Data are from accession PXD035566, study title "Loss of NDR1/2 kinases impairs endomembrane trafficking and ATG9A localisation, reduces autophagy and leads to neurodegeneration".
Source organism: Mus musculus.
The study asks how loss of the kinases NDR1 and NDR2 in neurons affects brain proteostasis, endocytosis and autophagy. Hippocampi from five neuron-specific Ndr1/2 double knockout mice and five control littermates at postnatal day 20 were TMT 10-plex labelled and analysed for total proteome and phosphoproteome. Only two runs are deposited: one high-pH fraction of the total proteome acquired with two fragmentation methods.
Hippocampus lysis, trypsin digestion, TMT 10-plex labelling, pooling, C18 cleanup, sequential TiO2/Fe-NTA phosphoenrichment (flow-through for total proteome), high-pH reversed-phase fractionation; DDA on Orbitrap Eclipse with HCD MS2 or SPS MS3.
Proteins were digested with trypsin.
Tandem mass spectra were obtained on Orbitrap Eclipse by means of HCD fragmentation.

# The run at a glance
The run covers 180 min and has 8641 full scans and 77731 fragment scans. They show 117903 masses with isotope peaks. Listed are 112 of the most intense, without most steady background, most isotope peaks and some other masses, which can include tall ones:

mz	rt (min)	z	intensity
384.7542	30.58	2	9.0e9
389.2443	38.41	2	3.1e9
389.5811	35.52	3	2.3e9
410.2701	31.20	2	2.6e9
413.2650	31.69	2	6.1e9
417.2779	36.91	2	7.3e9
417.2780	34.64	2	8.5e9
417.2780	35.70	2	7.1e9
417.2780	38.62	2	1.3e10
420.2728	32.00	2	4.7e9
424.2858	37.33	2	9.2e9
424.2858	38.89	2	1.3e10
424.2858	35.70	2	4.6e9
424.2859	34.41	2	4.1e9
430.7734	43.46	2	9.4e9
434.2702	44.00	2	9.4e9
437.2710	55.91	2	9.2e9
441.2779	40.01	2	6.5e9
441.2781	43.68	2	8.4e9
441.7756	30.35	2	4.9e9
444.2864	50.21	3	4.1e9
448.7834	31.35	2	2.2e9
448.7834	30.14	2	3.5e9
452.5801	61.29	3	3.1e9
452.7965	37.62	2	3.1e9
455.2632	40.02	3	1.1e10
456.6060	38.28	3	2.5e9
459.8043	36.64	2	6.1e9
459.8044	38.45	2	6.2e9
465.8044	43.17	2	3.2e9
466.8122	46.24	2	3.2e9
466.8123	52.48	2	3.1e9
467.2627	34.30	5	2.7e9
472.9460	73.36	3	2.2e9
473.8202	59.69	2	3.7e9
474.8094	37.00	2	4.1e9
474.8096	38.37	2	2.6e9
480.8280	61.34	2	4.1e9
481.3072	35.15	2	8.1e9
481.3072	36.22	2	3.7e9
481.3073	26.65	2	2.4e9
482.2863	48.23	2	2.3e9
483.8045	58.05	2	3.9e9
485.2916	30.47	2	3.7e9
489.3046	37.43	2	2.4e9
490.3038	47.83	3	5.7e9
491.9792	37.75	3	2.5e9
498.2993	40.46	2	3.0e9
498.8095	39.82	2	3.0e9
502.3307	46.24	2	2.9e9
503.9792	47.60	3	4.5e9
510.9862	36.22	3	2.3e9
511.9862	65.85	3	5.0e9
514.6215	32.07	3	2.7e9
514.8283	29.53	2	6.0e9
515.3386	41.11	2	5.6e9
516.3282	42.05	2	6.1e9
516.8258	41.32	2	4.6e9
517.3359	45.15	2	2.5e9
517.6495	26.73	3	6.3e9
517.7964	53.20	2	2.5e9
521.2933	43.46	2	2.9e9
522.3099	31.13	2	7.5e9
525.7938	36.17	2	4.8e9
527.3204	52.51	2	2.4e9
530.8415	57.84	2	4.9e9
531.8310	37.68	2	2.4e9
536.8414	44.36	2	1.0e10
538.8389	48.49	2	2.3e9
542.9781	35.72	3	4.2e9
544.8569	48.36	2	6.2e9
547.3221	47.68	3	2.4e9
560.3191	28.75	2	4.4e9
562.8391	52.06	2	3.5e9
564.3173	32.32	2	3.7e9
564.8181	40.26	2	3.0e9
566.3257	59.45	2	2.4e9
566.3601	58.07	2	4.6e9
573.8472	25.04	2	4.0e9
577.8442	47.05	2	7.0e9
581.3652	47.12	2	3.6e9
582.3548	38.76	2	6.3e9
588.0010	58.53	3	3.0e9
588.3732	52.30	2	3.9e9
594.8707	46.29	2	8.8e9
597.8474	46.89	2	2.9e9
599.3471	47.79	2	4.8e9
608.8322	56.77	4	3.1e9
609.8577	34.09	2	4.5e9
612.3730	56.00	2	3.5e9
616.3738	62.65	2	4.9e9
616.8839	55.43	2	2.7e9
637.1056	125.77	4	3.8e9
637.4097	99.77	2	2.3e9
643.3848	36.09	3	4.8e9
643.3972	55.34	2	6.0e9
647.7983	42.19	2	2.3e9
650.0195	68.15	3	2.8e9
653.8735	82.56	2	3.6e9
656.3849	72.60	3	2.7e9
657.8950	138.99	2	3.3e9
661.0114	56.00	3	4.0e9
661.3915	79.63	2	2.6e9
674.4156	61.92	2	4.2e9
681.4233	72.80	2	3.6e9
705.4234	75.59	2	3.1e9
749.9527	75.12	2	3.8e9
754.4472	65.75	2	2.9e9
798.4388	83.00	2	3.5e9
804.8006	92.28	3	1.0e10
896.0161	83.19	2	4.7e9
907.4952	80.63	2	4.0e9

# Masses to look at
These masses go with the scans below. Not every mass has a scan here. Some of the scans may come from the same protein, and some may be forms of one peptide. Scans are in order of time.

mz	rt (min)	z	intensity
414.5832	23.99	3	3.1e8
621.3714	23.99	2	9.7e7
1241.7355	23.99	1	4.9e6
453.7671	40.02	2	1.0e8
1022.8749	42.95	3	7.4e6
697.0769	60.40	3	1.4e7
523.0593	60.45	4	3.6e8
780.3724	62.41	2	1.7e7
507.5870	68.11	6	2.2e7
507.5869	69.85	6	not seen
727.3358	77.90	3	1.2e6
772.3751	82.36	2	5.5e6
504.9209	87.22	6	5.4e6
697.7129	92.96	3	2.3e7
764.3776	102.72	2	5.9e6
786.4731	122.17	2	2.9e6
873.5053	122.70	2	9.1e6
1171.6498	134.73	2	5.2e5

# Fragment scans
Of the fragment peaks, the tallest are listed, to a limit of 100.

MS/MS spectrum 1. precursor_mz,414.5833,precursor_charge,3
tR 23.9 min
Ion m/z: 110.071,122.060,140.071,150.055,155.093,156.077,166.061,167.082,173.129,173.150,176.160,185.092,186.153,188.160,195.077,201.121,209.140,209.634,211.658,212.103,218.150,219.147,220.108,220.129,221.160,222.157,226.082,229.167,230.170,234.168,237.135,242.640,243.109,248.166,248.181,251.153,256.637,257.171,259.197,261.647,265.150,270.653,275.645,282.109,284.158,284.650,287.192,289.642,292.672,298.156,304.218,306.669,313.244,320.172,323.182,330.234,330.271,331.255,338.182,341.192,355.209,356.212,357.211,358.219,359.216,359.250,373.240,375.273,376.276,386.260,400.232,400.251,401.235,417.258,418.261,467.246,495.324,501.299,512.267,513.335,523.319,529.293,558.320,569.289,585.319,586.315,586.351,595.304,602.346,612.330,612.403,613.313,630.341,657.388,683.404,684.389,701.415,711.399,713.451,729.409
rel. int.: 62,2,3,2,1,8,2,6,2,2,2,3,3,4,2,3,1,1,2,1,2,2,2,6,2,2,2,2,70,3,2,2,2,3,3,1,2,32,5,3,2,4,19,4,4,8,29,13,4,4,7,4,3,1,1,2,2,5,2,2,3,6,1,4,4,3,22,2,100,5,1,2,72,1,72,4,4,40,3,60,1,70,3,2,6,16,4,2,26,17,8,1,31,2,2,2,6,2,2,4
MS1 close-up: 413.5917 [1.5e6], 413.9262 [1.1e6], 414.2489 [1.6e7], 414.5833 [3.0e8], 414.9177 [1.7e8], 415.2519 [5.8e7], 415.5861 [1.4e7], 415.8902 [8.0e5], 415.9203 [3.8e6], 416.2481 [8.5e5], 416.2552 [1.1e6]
Likeliest peptide: [TMT6plex]-GNQTVHK[TMT6plex]
Certainty: 99%
Source protein: Glutaminase kidney isoform, mitochondrial (Gls, D3Z7P3)
Fragment matches:
110.071  Imm-H
209.140  int VH-CO
230.170  whole tag
237.135  int VH
243.109  int NQ
257.171  y2^2+
259.197  a1
287.192  b1
320.172  int TVH-H2O
338.182  int TVH
359.250  y1-NH3
373.240  a2
376.276  y1
401.235  b2
495.324  y2-H2O
501.299  a3
512.267  b3-NH3
513.335  y2
529.293  b3
602.346  a4
612.330  b4-H2O
612.403  y3
613.313  b4-NH3
630.341  b4
701.415  a5
711.399  b5-H2O
713.451  y4
729.409  b5

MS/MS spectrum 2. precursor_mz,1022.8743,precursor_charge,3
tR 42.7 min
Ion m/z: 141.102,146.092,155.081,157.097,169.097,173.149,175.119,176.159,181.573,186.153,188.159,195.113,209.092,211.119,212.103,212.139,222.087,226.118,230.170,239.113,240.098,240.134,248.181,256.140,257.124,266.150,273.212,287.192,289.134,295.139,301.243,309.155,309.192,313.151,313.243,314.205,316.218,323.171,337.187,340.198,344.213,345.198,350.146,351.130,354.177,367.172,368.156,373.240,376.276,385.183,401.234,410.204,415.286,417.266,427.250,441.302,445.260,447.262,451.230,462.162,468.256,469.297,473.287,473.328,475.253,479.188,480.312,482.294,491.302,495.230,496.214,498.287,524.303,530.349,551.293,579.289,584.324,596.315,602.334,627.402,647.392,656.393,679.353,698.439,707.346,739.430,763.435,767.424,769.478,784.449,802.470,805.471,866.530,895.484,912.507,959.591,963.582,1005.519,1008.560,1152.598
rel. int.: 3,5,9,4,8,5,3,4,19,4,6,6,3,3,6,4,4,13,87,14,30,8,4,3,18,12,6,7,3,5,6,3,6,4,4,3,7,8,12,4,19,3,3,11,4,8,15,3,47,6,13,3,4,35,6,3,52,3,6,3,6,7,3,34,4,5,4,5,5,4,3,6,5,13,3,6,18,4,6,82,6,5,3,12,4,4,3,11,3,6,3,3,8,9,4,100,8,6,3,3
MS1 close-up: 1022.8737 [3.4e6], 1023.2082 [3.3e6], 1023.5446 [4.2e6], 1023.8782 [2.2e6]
Likeliest peptide: [TMT6plex]-GGTPPQQQQQQQQQPGASPPAAPGPK[TMT6plex]
Certainty: 99%
Source protein: Glutaminase kidney isoform, mitochondrial (Gls, D3Z7P3)
Fragment matches:
226.118  int PGA
230.170  whole tag
240.134  int PAA
266.150  int PPA
287.192  b1
313.151  int PGAS
314.205  y4^2+
316.218  a2
323.171  int PPQ
337.187  int PPAA
344.213  b2
354.177  int PQQ
376.276  y1
385.183  int QQQ
410.204  int PGASP
417.266  a3
427.250  b3-H2O
445.260  b3
451.230  int PPQQ
473.328  y2
482.294  y8^2+
524.303  b4-H2O
530.349  y3
579.289  int PPQQQ
627.402  y4
698.439  y5
707.346  int PPQQQQ
739.430  a6
767.424  b6
769.478  y6
866.530  y7
895.484  b7
963.582  y8

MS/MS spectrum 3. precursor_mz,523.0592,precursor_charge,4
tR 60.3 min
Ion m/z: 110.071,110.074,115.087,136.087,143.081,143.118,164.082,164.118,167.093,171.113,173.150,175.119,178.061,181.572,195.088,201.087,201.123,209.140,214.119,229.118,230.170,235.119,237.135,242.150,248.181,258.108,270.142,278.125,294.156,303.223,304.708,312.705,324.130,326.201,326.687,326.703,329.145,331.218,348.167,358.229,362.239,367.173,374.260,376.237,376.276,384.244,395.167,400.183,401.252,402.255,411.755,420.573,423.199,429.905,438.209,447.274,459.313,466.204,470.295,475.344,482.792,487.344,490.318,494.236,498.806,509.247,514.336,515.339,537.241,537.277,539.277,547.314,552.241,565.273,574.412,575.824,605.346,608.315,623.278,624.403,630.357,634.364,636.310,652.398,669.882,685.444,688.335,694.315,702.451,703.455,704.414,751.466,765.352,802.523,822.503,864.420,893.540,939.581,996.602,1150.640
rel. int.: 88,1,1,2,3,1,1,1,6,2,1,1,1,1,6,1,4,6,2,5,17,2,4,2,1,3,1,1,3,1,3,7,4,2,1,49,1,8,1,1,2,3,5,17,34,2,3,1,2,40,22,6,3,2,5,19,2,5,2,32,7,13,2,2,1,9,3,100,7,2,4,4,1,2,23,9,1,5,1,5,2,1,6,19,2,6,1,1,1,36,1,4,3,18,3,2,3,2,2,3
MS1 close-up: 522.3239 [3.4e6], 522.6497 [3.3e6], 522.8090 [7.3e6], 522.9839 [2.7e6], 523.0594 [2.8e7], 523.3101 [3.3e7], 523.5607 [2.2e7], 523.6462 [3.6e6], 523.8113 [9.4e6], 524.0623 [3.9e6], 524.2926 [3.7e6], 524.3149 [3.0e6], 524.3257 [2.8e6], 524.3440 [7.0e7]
Likeliest peptide: [TMT6plex]-TALHVAAAEGHVEVVK[TMT6plex]
Certainty: 99%
Source protein: Glutaminase kidney isoform, mitochondrial (Gls, D3Z7P3)
Fragment matches:
110.071  Imm-H
115.087  int AA-CO
143.081  int AA
143.118  int VA-CO
167.093  int GH-CO
171.113  int VA
195.088  int GH
201.087  int AE
201.123  int VE-CO
209.140  int HV-CO
214.119  int AAA
229.118  int VE
230.170  whole tag
237.135  int HV
242.150  int VAA
258.108  int AEG
294.156  int GHV
303.223  a1
324.130  int EGH
326.703  b4^2+
329.145  int AAEG
331.218  b1
374.260  a2
376.237  b5^2+
376.276  y1
384.244  b2-H2O
395.167  int AEGH
402.255  b2
411.755  b6^2+
423.199  int EGHV
429.905  b11^3+
447.274  b7^2+
470.295  y6^2+
475.344  y2
482.792  b8^2+
487.344  a3
498.806  y7^2+
515.339  b3
547.314  b9^2+
574.412  y3
575.824  b10^2+
624.403  a4
634.364  y10^2+
652.398  b4
669.882  y11^2+
685.444  y4-H2O
703.455  y4
751.466  b5
802.523  y5
822.503  b6
893.540  b7
939.581  y6
996.602  y7
1150.640  b10

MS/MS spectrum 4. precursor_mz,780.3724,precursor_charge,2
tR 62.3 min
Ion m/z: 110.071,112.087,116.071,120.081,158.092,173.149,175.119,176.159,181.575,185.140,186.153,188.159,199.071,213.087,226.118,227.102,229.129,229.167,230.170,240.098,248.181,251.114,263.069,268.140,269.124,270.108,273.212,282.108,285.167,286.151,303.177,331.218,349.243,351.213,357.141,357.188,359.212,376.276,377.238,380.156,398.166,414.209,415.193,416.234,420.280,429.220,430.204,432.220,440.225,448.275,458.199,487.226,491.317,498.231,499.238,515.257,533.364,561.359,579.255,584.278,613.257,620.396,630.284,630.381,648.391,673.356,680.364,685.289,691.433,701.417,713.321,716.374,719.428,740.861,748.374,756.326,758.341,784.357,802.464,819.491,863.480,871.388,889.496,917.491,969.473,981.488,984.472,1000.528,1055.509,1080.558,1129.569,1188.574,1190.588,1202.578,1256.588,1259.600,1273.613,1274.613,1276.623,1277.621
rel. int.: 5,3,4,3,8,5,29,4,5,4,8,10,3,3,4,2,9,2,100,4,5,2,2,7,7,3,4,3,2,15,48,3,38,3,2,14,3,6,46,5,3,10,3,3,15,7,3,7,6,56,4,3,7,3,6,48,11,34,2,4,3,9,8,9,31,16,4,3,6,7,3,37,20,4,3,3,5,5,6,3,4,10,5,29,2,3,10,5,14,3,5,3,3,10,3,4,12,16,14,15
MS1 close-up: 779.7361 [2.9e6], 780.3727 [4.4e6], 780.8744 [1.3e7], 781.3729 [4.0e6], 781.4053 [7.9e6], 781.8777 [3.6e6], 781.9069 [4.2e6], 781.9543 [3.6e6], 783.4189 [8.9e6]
Likeliest peptide: [TMT6plex]-FALSAM[Oxidation]DM[Oxidation]EQR
Certainty: 99%
Source protein: Glutaminase kidney isoform, mitochondrial (Gls, D3Z7P3)
Fragment matches:
112.087  Imm-R-NH3
120.081  Imm-F
158.092  y1-NH3
175.119  y1
230.170  whole tag
285.167  y2-H2O
286.151  y2-NH3
303.177  y2
349.243  a1
377.238  b1
414.209  y3-H2O
415.193  y3-NH3
420.280  a2
432.220  y3
448.275  b2
515.257  y4-CH4SO
533.364  a3
561.359  b3
579.255  y4
620.396  a4
630.284  y5-CH4SO
630.381  b4-H2O
648.391  b4
691.433  a5
701.417  b5-H2O
719.428  b5
748.374  precursor-CH4SO^2+
802.464  b6-CH4SO
917.491  b7-CH4SO
981.488  b7

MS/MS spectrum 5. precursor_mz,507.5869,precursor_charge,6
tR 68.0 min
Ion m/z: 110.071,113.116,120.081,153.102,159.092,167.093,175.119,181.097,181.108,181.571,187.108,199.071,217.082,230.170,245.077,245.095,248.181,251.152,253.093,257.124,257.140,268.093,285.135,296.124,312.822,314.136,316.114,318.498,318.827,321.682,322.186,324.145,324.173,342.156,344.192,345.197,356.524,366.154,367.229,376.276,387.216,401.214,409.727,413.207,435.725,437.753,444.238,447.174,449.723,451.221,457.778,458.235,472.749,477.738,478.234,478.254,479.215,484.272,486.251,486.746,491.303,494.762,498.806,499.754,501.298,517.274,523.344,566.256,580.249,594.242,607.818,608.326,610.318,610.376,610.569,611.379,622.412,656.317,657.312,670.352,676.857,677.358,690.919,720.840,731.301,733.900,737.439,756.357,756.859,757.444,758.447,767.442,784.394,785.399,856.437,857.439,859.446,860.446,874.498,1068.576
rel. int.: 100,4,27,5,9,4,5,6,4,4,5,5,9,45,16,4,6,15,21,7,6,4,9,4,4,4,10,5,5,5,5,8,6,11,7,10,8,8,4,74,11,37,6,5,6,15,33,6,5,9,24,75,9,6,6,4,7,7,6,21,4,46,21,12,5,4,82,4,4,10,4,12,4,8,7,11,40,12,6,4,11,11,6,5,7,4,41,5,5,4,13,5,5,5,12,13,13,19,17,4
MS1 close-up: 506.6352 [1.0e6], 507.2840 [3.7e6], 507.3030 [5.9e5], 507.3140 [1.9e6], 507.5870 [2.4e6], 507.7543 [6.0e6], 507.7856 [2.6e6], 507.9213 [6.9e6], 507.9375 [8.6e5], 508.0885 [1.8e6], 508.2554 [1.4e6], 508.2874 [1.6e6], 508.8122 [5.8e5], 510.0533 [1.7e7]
Likeliest peptide: [TMT6plex]-DRWNNTPM[Oxidation]DEALHFGHHDVFK[TMT6plex]
Certainty: 99%
Source protein: Glutaminase kidney isoform, mitochondrial (Gls, D3Z7P3)
Fragment matches:
110.071  Imm-H
120.081  Imm-F
159.092  Imm-W
217.082  int DE-CO
230.170  whole tag
245.077  int DE
245.095  int PM[Oxidation]
251.152  b2^2+
253.093  int HD
257.140  int HF-CO
285.135  int HF
316.114  int DEA
322.186  int ALH
342.156  int HFG
344.192  b3^2+
345.197  b1
376.276  y1
401.214  b4^2+
437.753  y5^2+
447.174  int GHHD
449.723  b5-NH3^2+
458.235  b5^2+
479.215  int HFGH
484.272  b2-NH3
499.754  b6-H2O^2+
501.298  b2
523.344  y2
608.326  y8^2+
622.412  y3
670.352  b3-NH3
676.857  y9^2+
677.358  y9^2+ isotope
737.439  y4
784.394  b4-NH3
874.498  y5
1068.576  y7

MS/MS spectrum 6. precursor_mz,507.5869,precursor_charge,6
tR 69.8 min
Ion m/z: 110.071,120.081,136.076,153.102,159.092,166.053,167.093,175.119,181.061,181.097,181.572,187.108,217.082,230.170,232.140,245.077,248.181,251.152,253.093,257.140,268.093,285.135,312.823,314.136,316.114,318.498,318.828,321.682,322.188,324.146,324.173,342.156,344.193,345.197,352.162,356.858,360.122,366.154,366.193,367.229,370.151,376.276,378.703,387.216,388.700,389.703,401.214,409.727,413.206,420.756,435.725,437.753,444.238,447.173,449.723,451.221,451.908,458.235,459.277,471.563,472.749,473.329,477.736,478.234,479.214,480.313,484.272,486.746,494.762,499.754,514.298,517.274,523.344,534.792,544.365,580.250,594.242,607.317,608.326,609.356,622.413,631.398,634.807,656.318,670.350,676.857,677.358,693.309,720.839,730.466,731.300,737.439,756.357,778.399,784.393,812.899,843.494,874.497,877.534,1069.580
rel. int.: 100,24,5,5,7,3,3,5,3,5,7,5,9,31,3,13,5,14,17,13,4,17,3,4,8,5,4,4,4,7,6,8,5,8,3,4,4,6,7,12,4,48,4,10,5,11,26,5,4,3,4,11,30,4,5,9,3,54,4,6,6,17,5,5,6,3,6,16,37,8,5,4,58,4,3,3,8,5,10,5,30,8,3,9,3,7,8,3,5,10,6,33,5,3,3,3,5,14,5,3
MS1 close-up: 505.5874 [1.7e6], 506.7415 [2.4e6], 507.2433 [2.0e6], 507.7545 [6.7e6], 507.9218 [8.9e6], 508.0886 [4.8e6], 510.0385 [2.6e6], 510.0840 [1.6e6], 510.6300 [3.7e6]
The same precursor as scan 5, but 2 min later. The peaks in common include that scan's y1, y2, y3, y4, y5, y5^2+, y8^2+ and y9^2+.
Likeliest peptide: [TMT6plex]-DRWNNTPM[Oxidation]DEALHFGHHDVFK[TMT6plex]
Certainty: 99%
Source protein: Glutaminase kidney isoform, mitochondrial (Gls, D3Z7P3)
Fragment matches:
110.071  Imm-H
120.081  Imm-F
159.092  Imm-W
217.082  int DE-CO
230.170  whole tag
245.077  int DE
251.152  b2^2+
253.093  int HD
257.140  int HF-CO
285.135  int HF
316.114  int DEA
322.188  int ALH
342.156  int HFG
344.193  b3^2+
345.197  b1
352.162  int HDV
360.122  int PM[Oxidation]D
376.276  y1
401.214  b4^2+
437.753  y5^2+
447.173  int GHHD
449.723  b5-NH3^2+
458.235  b5^2+
479.214  int HFGH
484.272  b2-NH3
499.754  b6-H2O^2+
523.344  y2
534.792  y7^2+
608.326  y8^2+
622.413  y3
670.350  b3-NH3
676.857  y9^2+
677.358  y9^2+ isotope
737.439  y4
784.393  b4-NH3
874.497  y5

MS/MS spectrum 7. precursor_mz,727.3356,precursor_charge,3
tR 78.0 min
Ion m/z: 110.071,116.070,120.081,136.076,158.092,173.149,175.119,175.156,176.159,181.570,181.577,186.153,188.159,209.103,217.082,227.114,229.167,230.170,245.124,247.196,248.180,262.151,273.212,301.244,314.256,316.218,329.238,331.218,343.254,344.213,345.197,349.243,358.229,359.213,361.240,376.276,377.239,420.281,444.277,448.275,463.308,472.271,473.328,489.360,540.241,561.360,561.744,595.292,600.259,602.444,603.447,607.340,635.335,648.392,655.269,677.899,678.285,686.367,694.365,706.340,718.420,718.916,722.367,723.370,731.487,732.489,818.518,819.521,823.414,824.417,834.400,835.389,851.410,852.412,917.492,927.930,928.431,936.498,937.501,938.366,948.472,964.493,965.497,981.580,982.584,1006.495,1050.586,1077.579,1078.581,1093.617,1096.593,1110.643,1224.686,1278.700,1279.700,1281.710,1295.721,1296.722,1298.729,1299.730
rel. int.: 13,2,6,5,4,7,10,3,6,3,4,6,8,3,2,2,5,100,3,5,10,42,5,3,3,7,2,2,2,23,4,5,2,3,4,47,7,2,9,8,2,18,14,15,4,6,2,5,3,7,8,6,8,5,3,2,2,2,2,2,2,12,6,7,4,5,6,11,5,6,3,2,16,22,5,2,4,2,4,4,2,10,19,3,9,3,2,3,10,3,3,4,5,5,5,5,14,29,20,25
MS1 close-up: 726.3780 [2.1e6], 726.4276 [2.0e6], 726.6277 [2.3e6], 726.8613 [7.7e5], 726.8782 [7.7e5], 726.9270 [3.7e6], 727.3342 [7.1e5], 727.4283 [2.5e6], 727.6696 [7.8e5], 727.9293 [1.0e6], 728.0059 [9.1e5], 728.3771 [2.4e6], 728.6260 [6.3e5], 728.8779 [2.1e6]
Relative to scan 4, the neutral mass is about 620.25 Da heavier. Recurring here: that scan's b1, b2, b3, b4 and y1.
Likeliest peptide: [TMT6plex]-FALSAMDM[Oxidation]EQRDYDSR
Certainty: 90%
Lower-ranked matches: [TMT6plex]-FALSAM[Oxidation]DMEQRDYDSR (prob. 10%)
Positional isomers that this scan does not fully resolve.
Source protein: Glutaminase kidney isoform, mitochondrial (Gls, D3Z7P3)
Fragment matches (first sequence):
120.081  Imm-F
136.076  Imm-Y
158.092  y1-NH3
175.119  y1
230.170  whole tag
245.124  y2-NH3
262.151  y2
349.243  a1
377.239  b1
420.281  a2
448.275  b2
540.241  y4
561.360  b3
648.392  b4
655.269  y5
937.501  a7
965.497  b7
Likely co-fragmented peptide: [TMT6plex]-NQYSELLK[TMT6plex], 2+, precursor 726.93. Ions: y1 376.276, b2 472.271, y2 489.360, y3 602.444, b3 635.335, b4 722.367, y4 731.487, y5 818.518, b5 851.410, b6 964.493, y6 981.580, b7 1077.579

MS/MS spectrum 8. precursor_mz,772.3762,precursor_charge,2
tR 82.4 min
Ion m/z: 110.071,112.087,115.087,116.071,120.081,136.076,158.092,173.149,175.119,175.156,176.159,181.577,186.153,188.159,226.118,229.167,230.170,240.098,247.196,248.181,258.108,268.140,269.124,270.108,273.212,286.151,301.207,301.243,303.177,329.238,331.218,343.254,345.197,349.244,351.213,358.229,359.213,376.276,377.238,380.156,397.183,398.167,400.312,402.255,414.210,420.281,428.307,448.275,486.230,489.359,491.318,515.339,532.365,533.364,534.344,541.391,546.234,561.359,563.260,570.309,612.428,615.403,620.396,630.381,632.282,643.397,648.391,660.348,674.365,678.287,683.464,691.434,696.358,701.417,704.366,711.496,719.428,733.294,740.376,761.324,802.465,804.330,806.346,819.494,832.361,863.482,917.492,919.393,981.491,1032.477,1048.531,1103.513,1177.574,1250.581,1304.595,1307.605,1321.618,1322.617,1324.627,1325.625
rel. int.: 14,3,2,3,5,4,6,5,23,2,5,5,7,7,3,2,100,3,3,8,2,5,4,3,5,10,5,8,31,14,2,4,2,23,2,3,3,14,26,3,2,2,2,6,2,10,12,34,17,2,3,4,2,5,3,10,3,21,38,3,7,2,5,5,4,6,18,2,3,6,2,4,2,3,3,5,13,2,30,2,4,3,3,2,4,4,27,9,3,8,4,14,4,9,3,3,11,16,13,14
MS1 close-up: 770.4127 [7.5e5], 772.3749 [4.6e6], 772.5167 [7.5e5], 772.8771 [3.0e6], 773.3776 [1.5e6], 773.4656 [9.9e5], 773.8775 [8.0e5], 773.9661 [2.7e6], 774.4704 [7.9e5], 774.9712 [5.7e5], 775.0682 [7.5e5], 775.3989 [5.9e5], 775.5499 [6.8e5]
Against scan 4, this peptide measures about 15.99 Da lighter. Shared peaks include that scan's b1, b2, b3, b4, b5, b7, y1 and y2. Shifted by that mass: scan 4's y4 to 563.260.
Likeliest peptide: [TMT6plex]-FALSAM[Oxidation]DMEQR
Certainty: 99%
Source protein: Glutaminase kidney isoform, mitochondrial (Gls, D3Z7P3)
Fragment matches:
112.087  Imm-R-NH3
120.081  Imm-F
158.092  y1-NH3
175.119  y1
230.170  whole tag
286.151  y2-NH3
303.177  y2
349.244  a1
377.238  b1
414.210  y3-H2O
420.281  a2
448.275  b2
533.364  a3
546.234  y4-NH3
561.359  b3
563.260  y4
620.396  a4
630.381  b4-H2O
648.391  b4
678.287  y5
691.434  a5
701.417  b5-H2O
719.428  b5
740.376  precursor-CH4SO^2+
761.324  y6-CH4SO
802.465  b6-CH4SO
832.361  y7-CH4SO
917.492  b7-CH4SO
919.393  y8-CH4SO
981.491  b7
1032.477  y9-CH4SO
1048.531  b8-CH4SO
1103.513  y10-CH4SO
1177.574  b9-CH4SO

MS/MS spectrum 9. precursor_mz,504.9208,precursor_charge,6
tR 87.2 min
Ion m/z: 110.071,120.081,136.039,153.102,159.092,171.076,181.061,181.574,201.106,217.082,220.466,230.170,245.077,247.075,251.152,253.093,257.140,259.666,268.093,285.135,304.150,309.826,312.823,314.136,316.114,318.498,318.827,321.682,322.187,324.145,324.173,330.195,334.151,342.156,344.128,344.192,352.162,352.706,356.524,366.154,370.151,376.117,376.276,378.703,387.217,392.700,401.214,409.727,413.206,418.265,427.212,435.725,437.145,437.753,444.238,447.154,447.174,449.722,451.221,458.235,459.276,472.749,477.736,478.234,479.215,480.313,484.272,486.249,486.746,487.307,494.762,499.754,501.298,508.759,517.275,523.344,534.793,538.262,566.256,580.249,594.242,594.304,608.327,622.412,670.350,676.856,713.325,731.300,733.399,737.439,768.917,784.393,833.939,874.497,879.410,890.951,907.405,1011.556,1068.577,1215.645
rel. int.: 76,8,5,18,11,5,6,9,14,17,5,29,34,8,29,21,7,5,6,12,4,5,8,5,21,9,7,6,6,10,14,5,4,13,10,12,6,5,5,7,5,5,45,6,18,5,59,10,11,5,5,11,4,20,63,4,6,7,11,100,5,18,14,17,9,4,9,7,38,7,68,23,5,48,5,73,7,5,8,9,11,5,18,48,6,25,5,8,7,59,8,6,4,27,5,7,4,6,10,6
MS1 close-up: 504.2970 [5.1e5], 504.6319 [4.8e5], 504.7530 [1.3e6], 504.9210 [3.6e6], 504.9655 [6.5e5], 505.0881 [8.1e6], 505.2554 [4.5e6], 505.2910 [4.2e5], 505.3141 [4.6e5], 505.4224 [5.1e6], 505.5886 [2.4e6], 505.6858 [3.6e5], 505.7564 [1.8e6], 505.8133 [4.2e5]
Relative to scan 5, this peptide measures about 16.00 Da lighter. Shared peaks include that scan's y2, y3, y4, y5, y5^2+, y7, y8^2+ and y9^2+.
Likeliest peptide: [TMT6plex]-DRWNNTPMDEALHFGHHDVFK[TMT6plex]
Certainty: 99%
Source protein: Glutaminase kidney isoform, mitochondrial (Gls, D3Z7P3)
Fragment matches:
110.071  Imm-H
120.081  Imm-F
159.092  Imm-W
217.082  int DE-CO
230.170  whole tag
245.077  int DE
247.075  int MD
251.152  b2^2+
253.093  int HD
257.140  int HF-CO
285.135  int HF
316.114  int DEA
322.187  int ALH
342.156  int HFG
344.128  int PMD
344.192  b3^2+
352.162  int HDV
376.117  int MDE
376.276  y1
392.700  b4-NH3^2+
401.214  b4^2+
437.753  y5^2+
447.154  int MDEA
447.174  int GHHD
449.722  b5-NH3^2+
458.235  b5^2+
479.215  int HFGH
484.272  b2-NH3
499.754  b6-H2O^2+
501.298  b2
508.759  b6^2+
523.344  y2
534.793  y7^2+
594.304  y13^3+
608.327  y8^2+
622.412  y3
670.350  b3-NH3
676.856  y9^2+
733.399  y10^2+
737.439  y4
768.917  y11^2+
784.393  b4-NH3
874.497  y5
890.951  y13^2+
1011.556  y6
1068.577  y7
1215.645  y8

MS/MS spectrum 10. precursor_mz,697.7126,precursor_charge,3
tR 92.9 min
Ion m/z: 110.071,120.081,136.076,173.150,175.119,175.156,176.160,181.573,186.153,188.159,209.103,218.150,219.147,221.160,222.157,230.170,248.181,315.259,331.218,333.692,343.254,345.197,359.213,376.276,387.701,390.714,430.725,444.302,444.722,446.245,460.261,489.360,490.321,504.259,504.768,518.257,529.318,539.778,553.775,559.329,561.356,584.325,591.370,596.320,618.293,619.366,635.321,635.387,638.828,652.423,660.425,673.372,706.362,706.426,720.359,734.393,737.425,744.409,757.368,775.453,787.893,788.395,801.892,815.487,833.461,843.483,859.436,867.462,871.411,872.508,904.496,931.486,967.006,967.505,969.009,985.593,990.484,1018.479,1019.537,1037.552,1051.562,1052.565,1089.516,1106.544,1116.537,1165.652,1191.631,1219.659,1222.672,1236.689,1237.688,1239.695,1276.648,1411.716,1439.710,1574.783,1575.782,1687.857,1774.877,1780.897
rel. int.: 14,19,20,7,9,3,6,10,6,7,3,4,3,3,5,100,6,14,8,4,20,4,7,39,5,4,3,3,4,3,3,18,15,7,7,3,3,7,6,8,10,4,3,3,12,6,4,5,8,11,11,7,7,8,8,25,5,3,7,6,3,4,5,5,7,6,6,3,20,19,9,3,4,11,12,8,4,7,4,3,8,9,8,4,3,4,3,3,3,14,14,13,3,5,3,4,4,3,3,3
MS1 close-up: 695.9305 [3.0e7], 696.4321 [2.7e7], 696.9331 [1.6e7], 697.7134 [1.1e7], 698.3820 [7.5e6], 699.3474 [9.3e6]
Likeliest peptide: [TMT6plex]-ESGDRNFAIGYYLK[TMT6plex]
Certainty: 99%
Source protein: Glutaminase kidney isoform, mitochondrial (Gls, D3Z7P3)
Fragment matches:
120.081  Imm-F
136.076  Imm-Y
230.170  whole tag
331.218  a1
359.213  b1
376.276  y1
387.701  b5^2+
444.722  b6^2+
446.245  b2
489.360  y2
518.257  b7^2+
553.775  b8^2+
618.293  b4
638.828  b10^2+
652.423  y3
720.359  b11^2+
737.425  y10^2+
757.368  b5-NH3
801.892  b12^2+
815.487  y4
871.411  b6-NH3
872.508  y5
985.593  y6
1018.479  b7-NH3
1089.516  b8-NH3
1106.544  b8
1276.648  b10
1411.716  a11
1439.710  b11
Likely co-fragmented peptide: [TMT6plex]-LFEDVANK[TMT6plex], 2+, precursor 697.41. Ions: b2 490.321, y3 561.356, b3 619.366, y4 660.425, b4 734.393, y5 775.453, b5 833.461, b6 904.496, y7 1051.562

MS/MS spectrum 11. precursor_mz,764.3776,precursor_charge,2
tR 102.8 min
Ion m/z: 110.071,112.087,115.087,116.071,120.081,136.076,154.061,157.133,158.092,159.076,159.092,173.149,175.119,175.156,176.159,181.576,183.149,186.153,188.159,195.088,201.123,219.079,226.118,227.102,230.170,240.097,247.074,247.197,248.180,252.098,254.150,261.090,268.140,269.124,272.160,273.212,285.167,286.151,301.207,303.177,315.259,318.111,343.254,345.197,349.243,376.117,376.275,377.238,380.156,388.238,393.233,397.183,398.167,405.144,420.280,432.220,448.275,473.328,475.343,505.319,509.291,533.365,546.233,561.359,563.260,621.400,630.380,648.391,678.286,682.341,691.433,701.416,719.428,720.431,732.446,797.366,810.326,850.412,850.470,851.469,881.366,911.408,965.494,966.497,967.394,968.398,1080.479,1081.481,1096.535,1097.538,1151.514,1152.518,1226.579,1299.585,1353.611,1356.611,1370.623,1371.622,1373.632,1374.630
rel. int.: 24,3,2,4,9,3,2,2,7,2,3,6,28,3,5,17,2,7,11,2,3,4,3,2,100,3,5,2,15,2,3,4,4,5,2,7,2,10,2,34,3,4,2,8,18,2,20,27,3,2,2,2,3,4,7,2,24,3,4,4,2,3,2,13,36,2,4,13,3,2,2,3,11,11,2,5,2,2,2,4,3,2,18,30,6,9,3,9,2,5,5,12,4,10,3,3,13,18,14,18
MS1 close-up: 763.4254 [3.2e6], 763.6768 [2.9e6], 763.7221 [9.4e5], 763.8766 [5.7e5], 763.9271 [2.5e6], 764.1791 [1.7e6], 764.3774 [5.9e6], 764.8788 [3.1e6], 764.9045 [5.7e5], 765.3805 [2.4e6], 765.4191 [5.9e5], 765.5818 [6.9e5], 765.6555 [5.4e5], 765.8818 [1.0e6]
Against scan 8, the neutral mass is about 16.00 Da lighter. The peaks in common include that scan's b2, b3, b4, b5, y1, y2, y4 and y5. Shifted by that mass: scan 8's b7 to 965.494.
Likeliest peptide: [TMT6plex]-FALSAMDMEQR
Certainty: 99%
Source protein: Glutaminase kidney isoform, mitochondrial (Gls, D3Z7P3)
Fragment matches:
112.087  Imm-R-NH3
120.081  Imm-F
158.092  y1-NH3
175.119  y1
230.170  whole tag
254.150  int ALS-H2O
272.160  int ALS
285.167  y2-H2O
286.151  y2-NH3
303.177  y2
318.111  int AMD
349.243  a1
376.117  int DME
377.238  b1
405.144  int SAMD
420.280  a2
432.220  y3
448.275  b2
533.365  a3
546.233  y4-NH3
561.359  b3
563.260  y4
630.380  b4-H2O
648.391  b4
678.286  y5
691.433  a5
701.416  b5-H2O
719.428  b5
850.470  b6
965.494  b7
967.394  y8
1080.479  y9
1096.535  b8
1151.514  y10

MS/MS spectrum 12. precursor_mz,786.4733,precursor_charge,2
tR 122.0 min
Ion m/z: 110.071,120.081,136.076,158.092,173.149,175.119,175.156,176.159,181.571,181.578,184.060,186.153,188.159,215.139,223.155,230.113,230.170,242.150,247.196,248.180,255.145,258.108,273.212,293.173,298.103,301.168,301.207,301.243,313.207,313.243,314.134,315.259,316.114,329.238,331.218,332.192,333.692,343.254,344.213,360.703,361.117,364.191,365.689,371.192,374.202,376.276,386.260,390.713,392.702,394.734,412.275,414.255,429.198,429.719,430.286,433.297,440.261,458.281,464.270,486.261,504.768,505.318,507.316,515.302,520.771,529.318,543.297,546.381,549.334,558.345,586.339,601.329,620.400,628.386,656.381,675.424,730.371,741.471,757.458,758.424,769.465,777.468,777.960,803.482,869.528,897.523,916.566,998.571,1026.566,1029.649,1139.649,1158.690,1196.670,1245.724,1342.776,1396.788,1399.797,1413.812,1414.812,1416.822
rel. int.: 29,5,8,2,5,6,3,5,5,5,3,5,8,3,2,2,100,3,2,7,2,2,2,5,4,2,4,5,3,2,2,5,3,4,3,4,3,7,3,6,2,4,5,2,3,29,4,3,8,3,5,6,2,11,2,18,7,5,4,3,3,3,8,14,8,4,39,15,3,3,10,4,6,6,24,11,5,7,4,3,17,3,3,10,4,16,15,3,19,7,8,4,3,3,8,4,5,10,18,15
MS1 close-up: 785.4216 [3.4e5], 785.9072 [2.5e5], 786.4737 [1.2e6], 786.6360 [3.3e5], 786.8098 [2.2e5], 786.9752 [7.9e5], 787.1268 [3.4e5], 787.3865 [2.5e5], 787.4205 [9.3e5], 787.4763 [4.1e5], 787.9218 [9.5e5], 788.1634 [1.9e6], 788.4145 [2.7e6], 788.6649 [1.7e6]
Likeliest peptide: [TMT6plex]-PSEILQELGK[TMT6plex]
Certainty: 99%
Source protein: Glutaminase kidney isoform, mitochondrial (Gls, D3Z7P3)
Fragment matches:
230.170  whole tag
371.192  int LQE
376.276  y1
386.260  a2
414.255  b2
433.297  y2
515.302  a3
543.297  b3
546.381  y3
628.386  a4
656.381  b4
675.424  y4
741.471  a5
769.465  b5
777.468  precursor-H2O^2+
777.960  precursor-NH3^2+
803.482  y5
869.528  a6
897.523  b6
916.566  y6
998.571  a7
1026.566  b7
1029.649  y7
1139.649  b8
1158.690  y8
1196.670  b9
1245.724  y9

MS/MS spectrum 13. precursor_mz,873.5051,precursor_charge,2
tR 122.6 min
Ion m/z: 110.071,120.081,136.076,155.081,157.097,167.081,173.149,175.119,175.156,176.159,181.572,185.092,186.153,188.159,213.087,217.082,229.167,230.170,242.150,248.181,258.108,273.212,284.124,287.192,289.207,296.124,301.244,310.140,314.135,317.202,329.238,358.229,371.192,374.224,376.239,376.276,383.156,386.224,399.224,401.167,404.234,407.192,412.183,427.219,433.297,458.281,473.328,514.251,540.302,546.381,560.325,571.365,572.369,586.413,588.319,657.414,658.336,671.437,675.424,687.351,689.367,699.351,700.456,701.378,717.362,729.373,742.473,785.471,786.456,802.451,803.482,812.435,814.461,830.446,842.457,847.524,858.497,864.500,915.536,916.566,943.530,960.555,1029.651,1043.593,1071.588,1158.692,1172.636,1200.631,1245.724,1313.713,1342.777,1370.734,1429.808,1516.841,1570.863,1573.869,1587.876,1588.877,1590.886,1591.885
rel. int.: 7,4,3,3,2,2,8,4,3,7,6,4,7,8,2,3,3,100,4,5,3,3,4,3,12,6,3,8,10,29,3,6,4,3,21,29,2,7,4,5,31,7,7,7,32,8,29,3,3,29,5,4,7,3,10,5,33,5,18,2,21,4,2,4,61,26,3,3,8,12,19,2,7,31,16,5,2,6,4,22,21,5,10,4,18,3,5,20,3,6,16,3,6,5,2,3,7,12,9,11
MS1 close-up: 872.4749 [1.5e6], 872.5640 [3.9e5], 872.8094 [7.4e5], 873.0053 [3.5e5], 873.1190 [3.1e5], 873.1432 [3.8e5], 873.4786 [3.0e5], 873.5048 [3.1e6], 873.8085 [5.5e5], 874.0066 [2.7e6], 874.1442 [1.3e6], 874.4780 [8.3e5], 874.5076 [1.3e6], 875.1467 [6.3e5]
Against scan 12, this peptide measures about 174.06 Da heavier. Recurring here: scan 12's y2, y3, y4, y5, y6, y7, y8 and y9. Moved by the same mass: scan 12's b2 to 588.319 (b4 here), b3 to 717.362 (b5 here), b4 to 830.446 (b6 here), b5 to 943.530 (b7 here), b6 to 1071.588 (b8 here).
Likeliest peptide: [TMT6plex]-SSPSEILQELGK[TMT6plex]
Certainty: 99%
Source protein: Glutaminase kidney isoform, mitochondrial (Gls, D3Z7P3)
Fragment matches:
157.097  int SP-CO
167.081  int SP-H2O
185.092  int SP
217.082  int SE
230.170  whole tag
242.150  int LQ
258.108  int QE
289.207  a1
296.124  int PSE-H2O
314.135  int PSE
317.202  b1
371.192  int LQE
376.239  a2
376.276  y1
386.224  b2-H2O
401.167  int SPSE
404.234  b2
427.219  int PSEI
433.297  y2
540.302  int PSEIL
546.381  y3
560.325  a4
588.319  b4
657.414  y4-H2O
675.424  y4
689.367  a5
699.351  b5-H2O
717.362  b5
785.471  y5-H2O
786.456  y5-NH3
802.451  a6
803.482  y5
812.435  b6-H2O
830.446  b6
864.500  precursor-H2O^2+
915.536  a7
916.566  y6
943.530  b7
1029.651  y7
1043.593  a8
1071.588  b8
1158.692  y8
1172.636  a9
1200.631  b9
1245.724  y9
1313.713  b10
1342.777  y10
1370.734  b11
1429.808  y11

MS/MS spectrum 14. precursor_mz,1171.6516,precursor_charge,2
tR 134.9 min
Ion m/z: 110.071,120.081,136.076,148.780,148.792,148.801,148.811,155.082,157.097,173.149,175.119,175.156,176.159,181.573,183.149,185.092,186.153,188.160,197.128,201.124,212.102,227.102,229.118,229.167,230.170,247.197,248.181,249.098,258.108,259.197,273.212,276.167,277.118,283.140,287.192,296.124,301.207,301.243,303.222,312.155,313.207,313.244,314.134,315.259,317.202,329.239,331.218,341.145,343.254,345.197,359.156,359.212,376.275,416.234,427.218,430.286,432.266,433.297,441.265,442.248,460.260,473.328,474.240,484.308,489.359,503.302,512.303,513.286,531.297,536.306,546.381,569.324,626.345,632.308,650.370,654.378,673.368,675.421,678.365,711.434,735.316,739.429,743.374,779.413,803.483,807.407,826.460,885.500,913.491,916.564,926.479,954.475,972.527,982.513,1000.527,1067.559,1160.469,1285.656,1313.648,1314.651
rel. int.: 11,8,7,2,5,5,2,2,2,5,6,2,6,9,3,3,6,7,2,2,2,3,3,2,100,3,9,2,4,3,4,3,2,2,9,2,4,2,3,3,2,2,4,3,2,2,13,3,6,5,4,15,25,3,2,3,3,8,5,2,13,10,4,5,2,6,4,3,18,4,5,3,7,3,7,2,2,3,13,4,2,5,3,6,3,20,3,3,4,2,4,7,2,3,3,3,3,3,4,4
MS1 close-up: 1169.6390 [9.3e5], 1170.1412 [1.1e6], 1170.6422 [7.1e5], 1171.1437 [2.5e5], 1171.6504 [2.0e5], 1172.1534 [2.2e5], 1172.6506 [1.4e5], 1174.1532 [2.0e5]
Relative to scan 13, the neutral mass is about 596.29 Da heavier. The peaks in common include scan 13's y1, y2, y3, y4, y5 and y6. Moved by the same mass: that scan's b1 to 913.491 (b9 here), b2 to 1000.527 (b10 here), b5 to 1313.648 (b13 here).
Likeliest peptide: [TMT6plex]-GPGAGGLSSSPSEILQELGK[TMT6plex]
Certainty: 99%
Source protein: Glutaminase kidney isoform, mitochondrial (Gls, D3Z7P3)
Fragment matches:
230.170  whole tag
259.197  a1
287.192  b1
376.275  y1
433.297  y2
441.265  b3
484.308  a4
512.303  b4
546.381  y3
569.324  b5
626.345  b6
675.421  y4
711.434  a7
739.429  b7
803.483  y5
826.460  b8
885.500  a9
913.491  b9
916.564  y6
972.527  a10
982.513  b10-H2O
1000.527  b10
1285.656  a13
1313.648  b13
1314.651  b13 isotope

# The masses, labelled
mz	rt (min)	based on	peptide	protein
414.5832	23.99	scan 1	[TMT6plex]-GNQTVHK[TMT6plex]	Gls
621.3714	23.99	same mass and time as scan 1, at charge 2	[TMT6plex]-GNQTVHK[TMT6plex]	Gls
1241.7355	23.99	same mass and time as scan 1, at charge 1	[TMT6plex]-GNQTVHK[TMT6plex]	Gls
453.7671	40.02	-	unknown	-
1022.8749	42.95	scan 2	[TMT6plex]-GGTPPQQQQQQQQQPGASPPAAPGPK[TMT6plex]	Gls
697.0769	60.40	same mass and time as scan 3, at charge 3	[TMT6plex]-TALHVAAAEGHVEVVK[TMT6plex]	Gls
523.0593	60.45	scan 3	[TMT6plex]-TALHVAAAEGHVEVVK[TMT6plex]	Gls
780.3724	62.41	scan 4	[TMT6plex]-FALSAM[Oxidation]DM[Oxidation]EQR	Gls
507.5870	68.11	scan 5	[TMT6plex]-DRWNNTPM[Oxidation]DEALHFGHHDVFK[TMT6plex]	Gls
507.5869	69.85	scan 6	[TMT6plex]-DRWNNTPM[Oxidation]DEALHFGHHDVFK[TMT6plex]	Gls
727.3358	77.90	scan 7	[TMT6plex]-FALSAMDM[Oxidation]EQRDYDSR (site uncertain)	Gls
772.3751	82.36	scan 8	[TMT6plex]-FALSAM[Oxidation]DMEQR	Gls
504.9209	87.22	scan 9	[TMT6plex]-DRWNNTPMDEALHFGHHDVFK[TMT6plex]	Gls
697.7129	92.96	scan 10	[TMT6plex]-ESGDRNFAIGYYLK[TMT6plex]	Gls
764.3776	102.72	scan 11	[TMT6plex]-FALSAMDMEQR	Gls
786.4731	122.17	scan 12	[TMT6plex]-PSEILQELGK[TMT6plex]	Gls
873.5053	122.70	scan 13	[TMT6plex]-SSPSEILQELGK[TMT6plex]	Gls
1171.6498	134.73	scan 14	[TMT6plex]-GPGAGGLSSSPSEILQELGK[TMT6plex]	Gls

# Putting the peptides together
- Scans 1, 2, 3, 4, 5, 6, 7, 8, 9, 10, 11, 12, 13 and 14: 10 peptides of Glutaminase kidney isoform, mitochondrial (Gls, D3Z7P3). These scans cover residues 66-111, 388-401, 577-608, 622-642 and 662-668 of its 674 residues.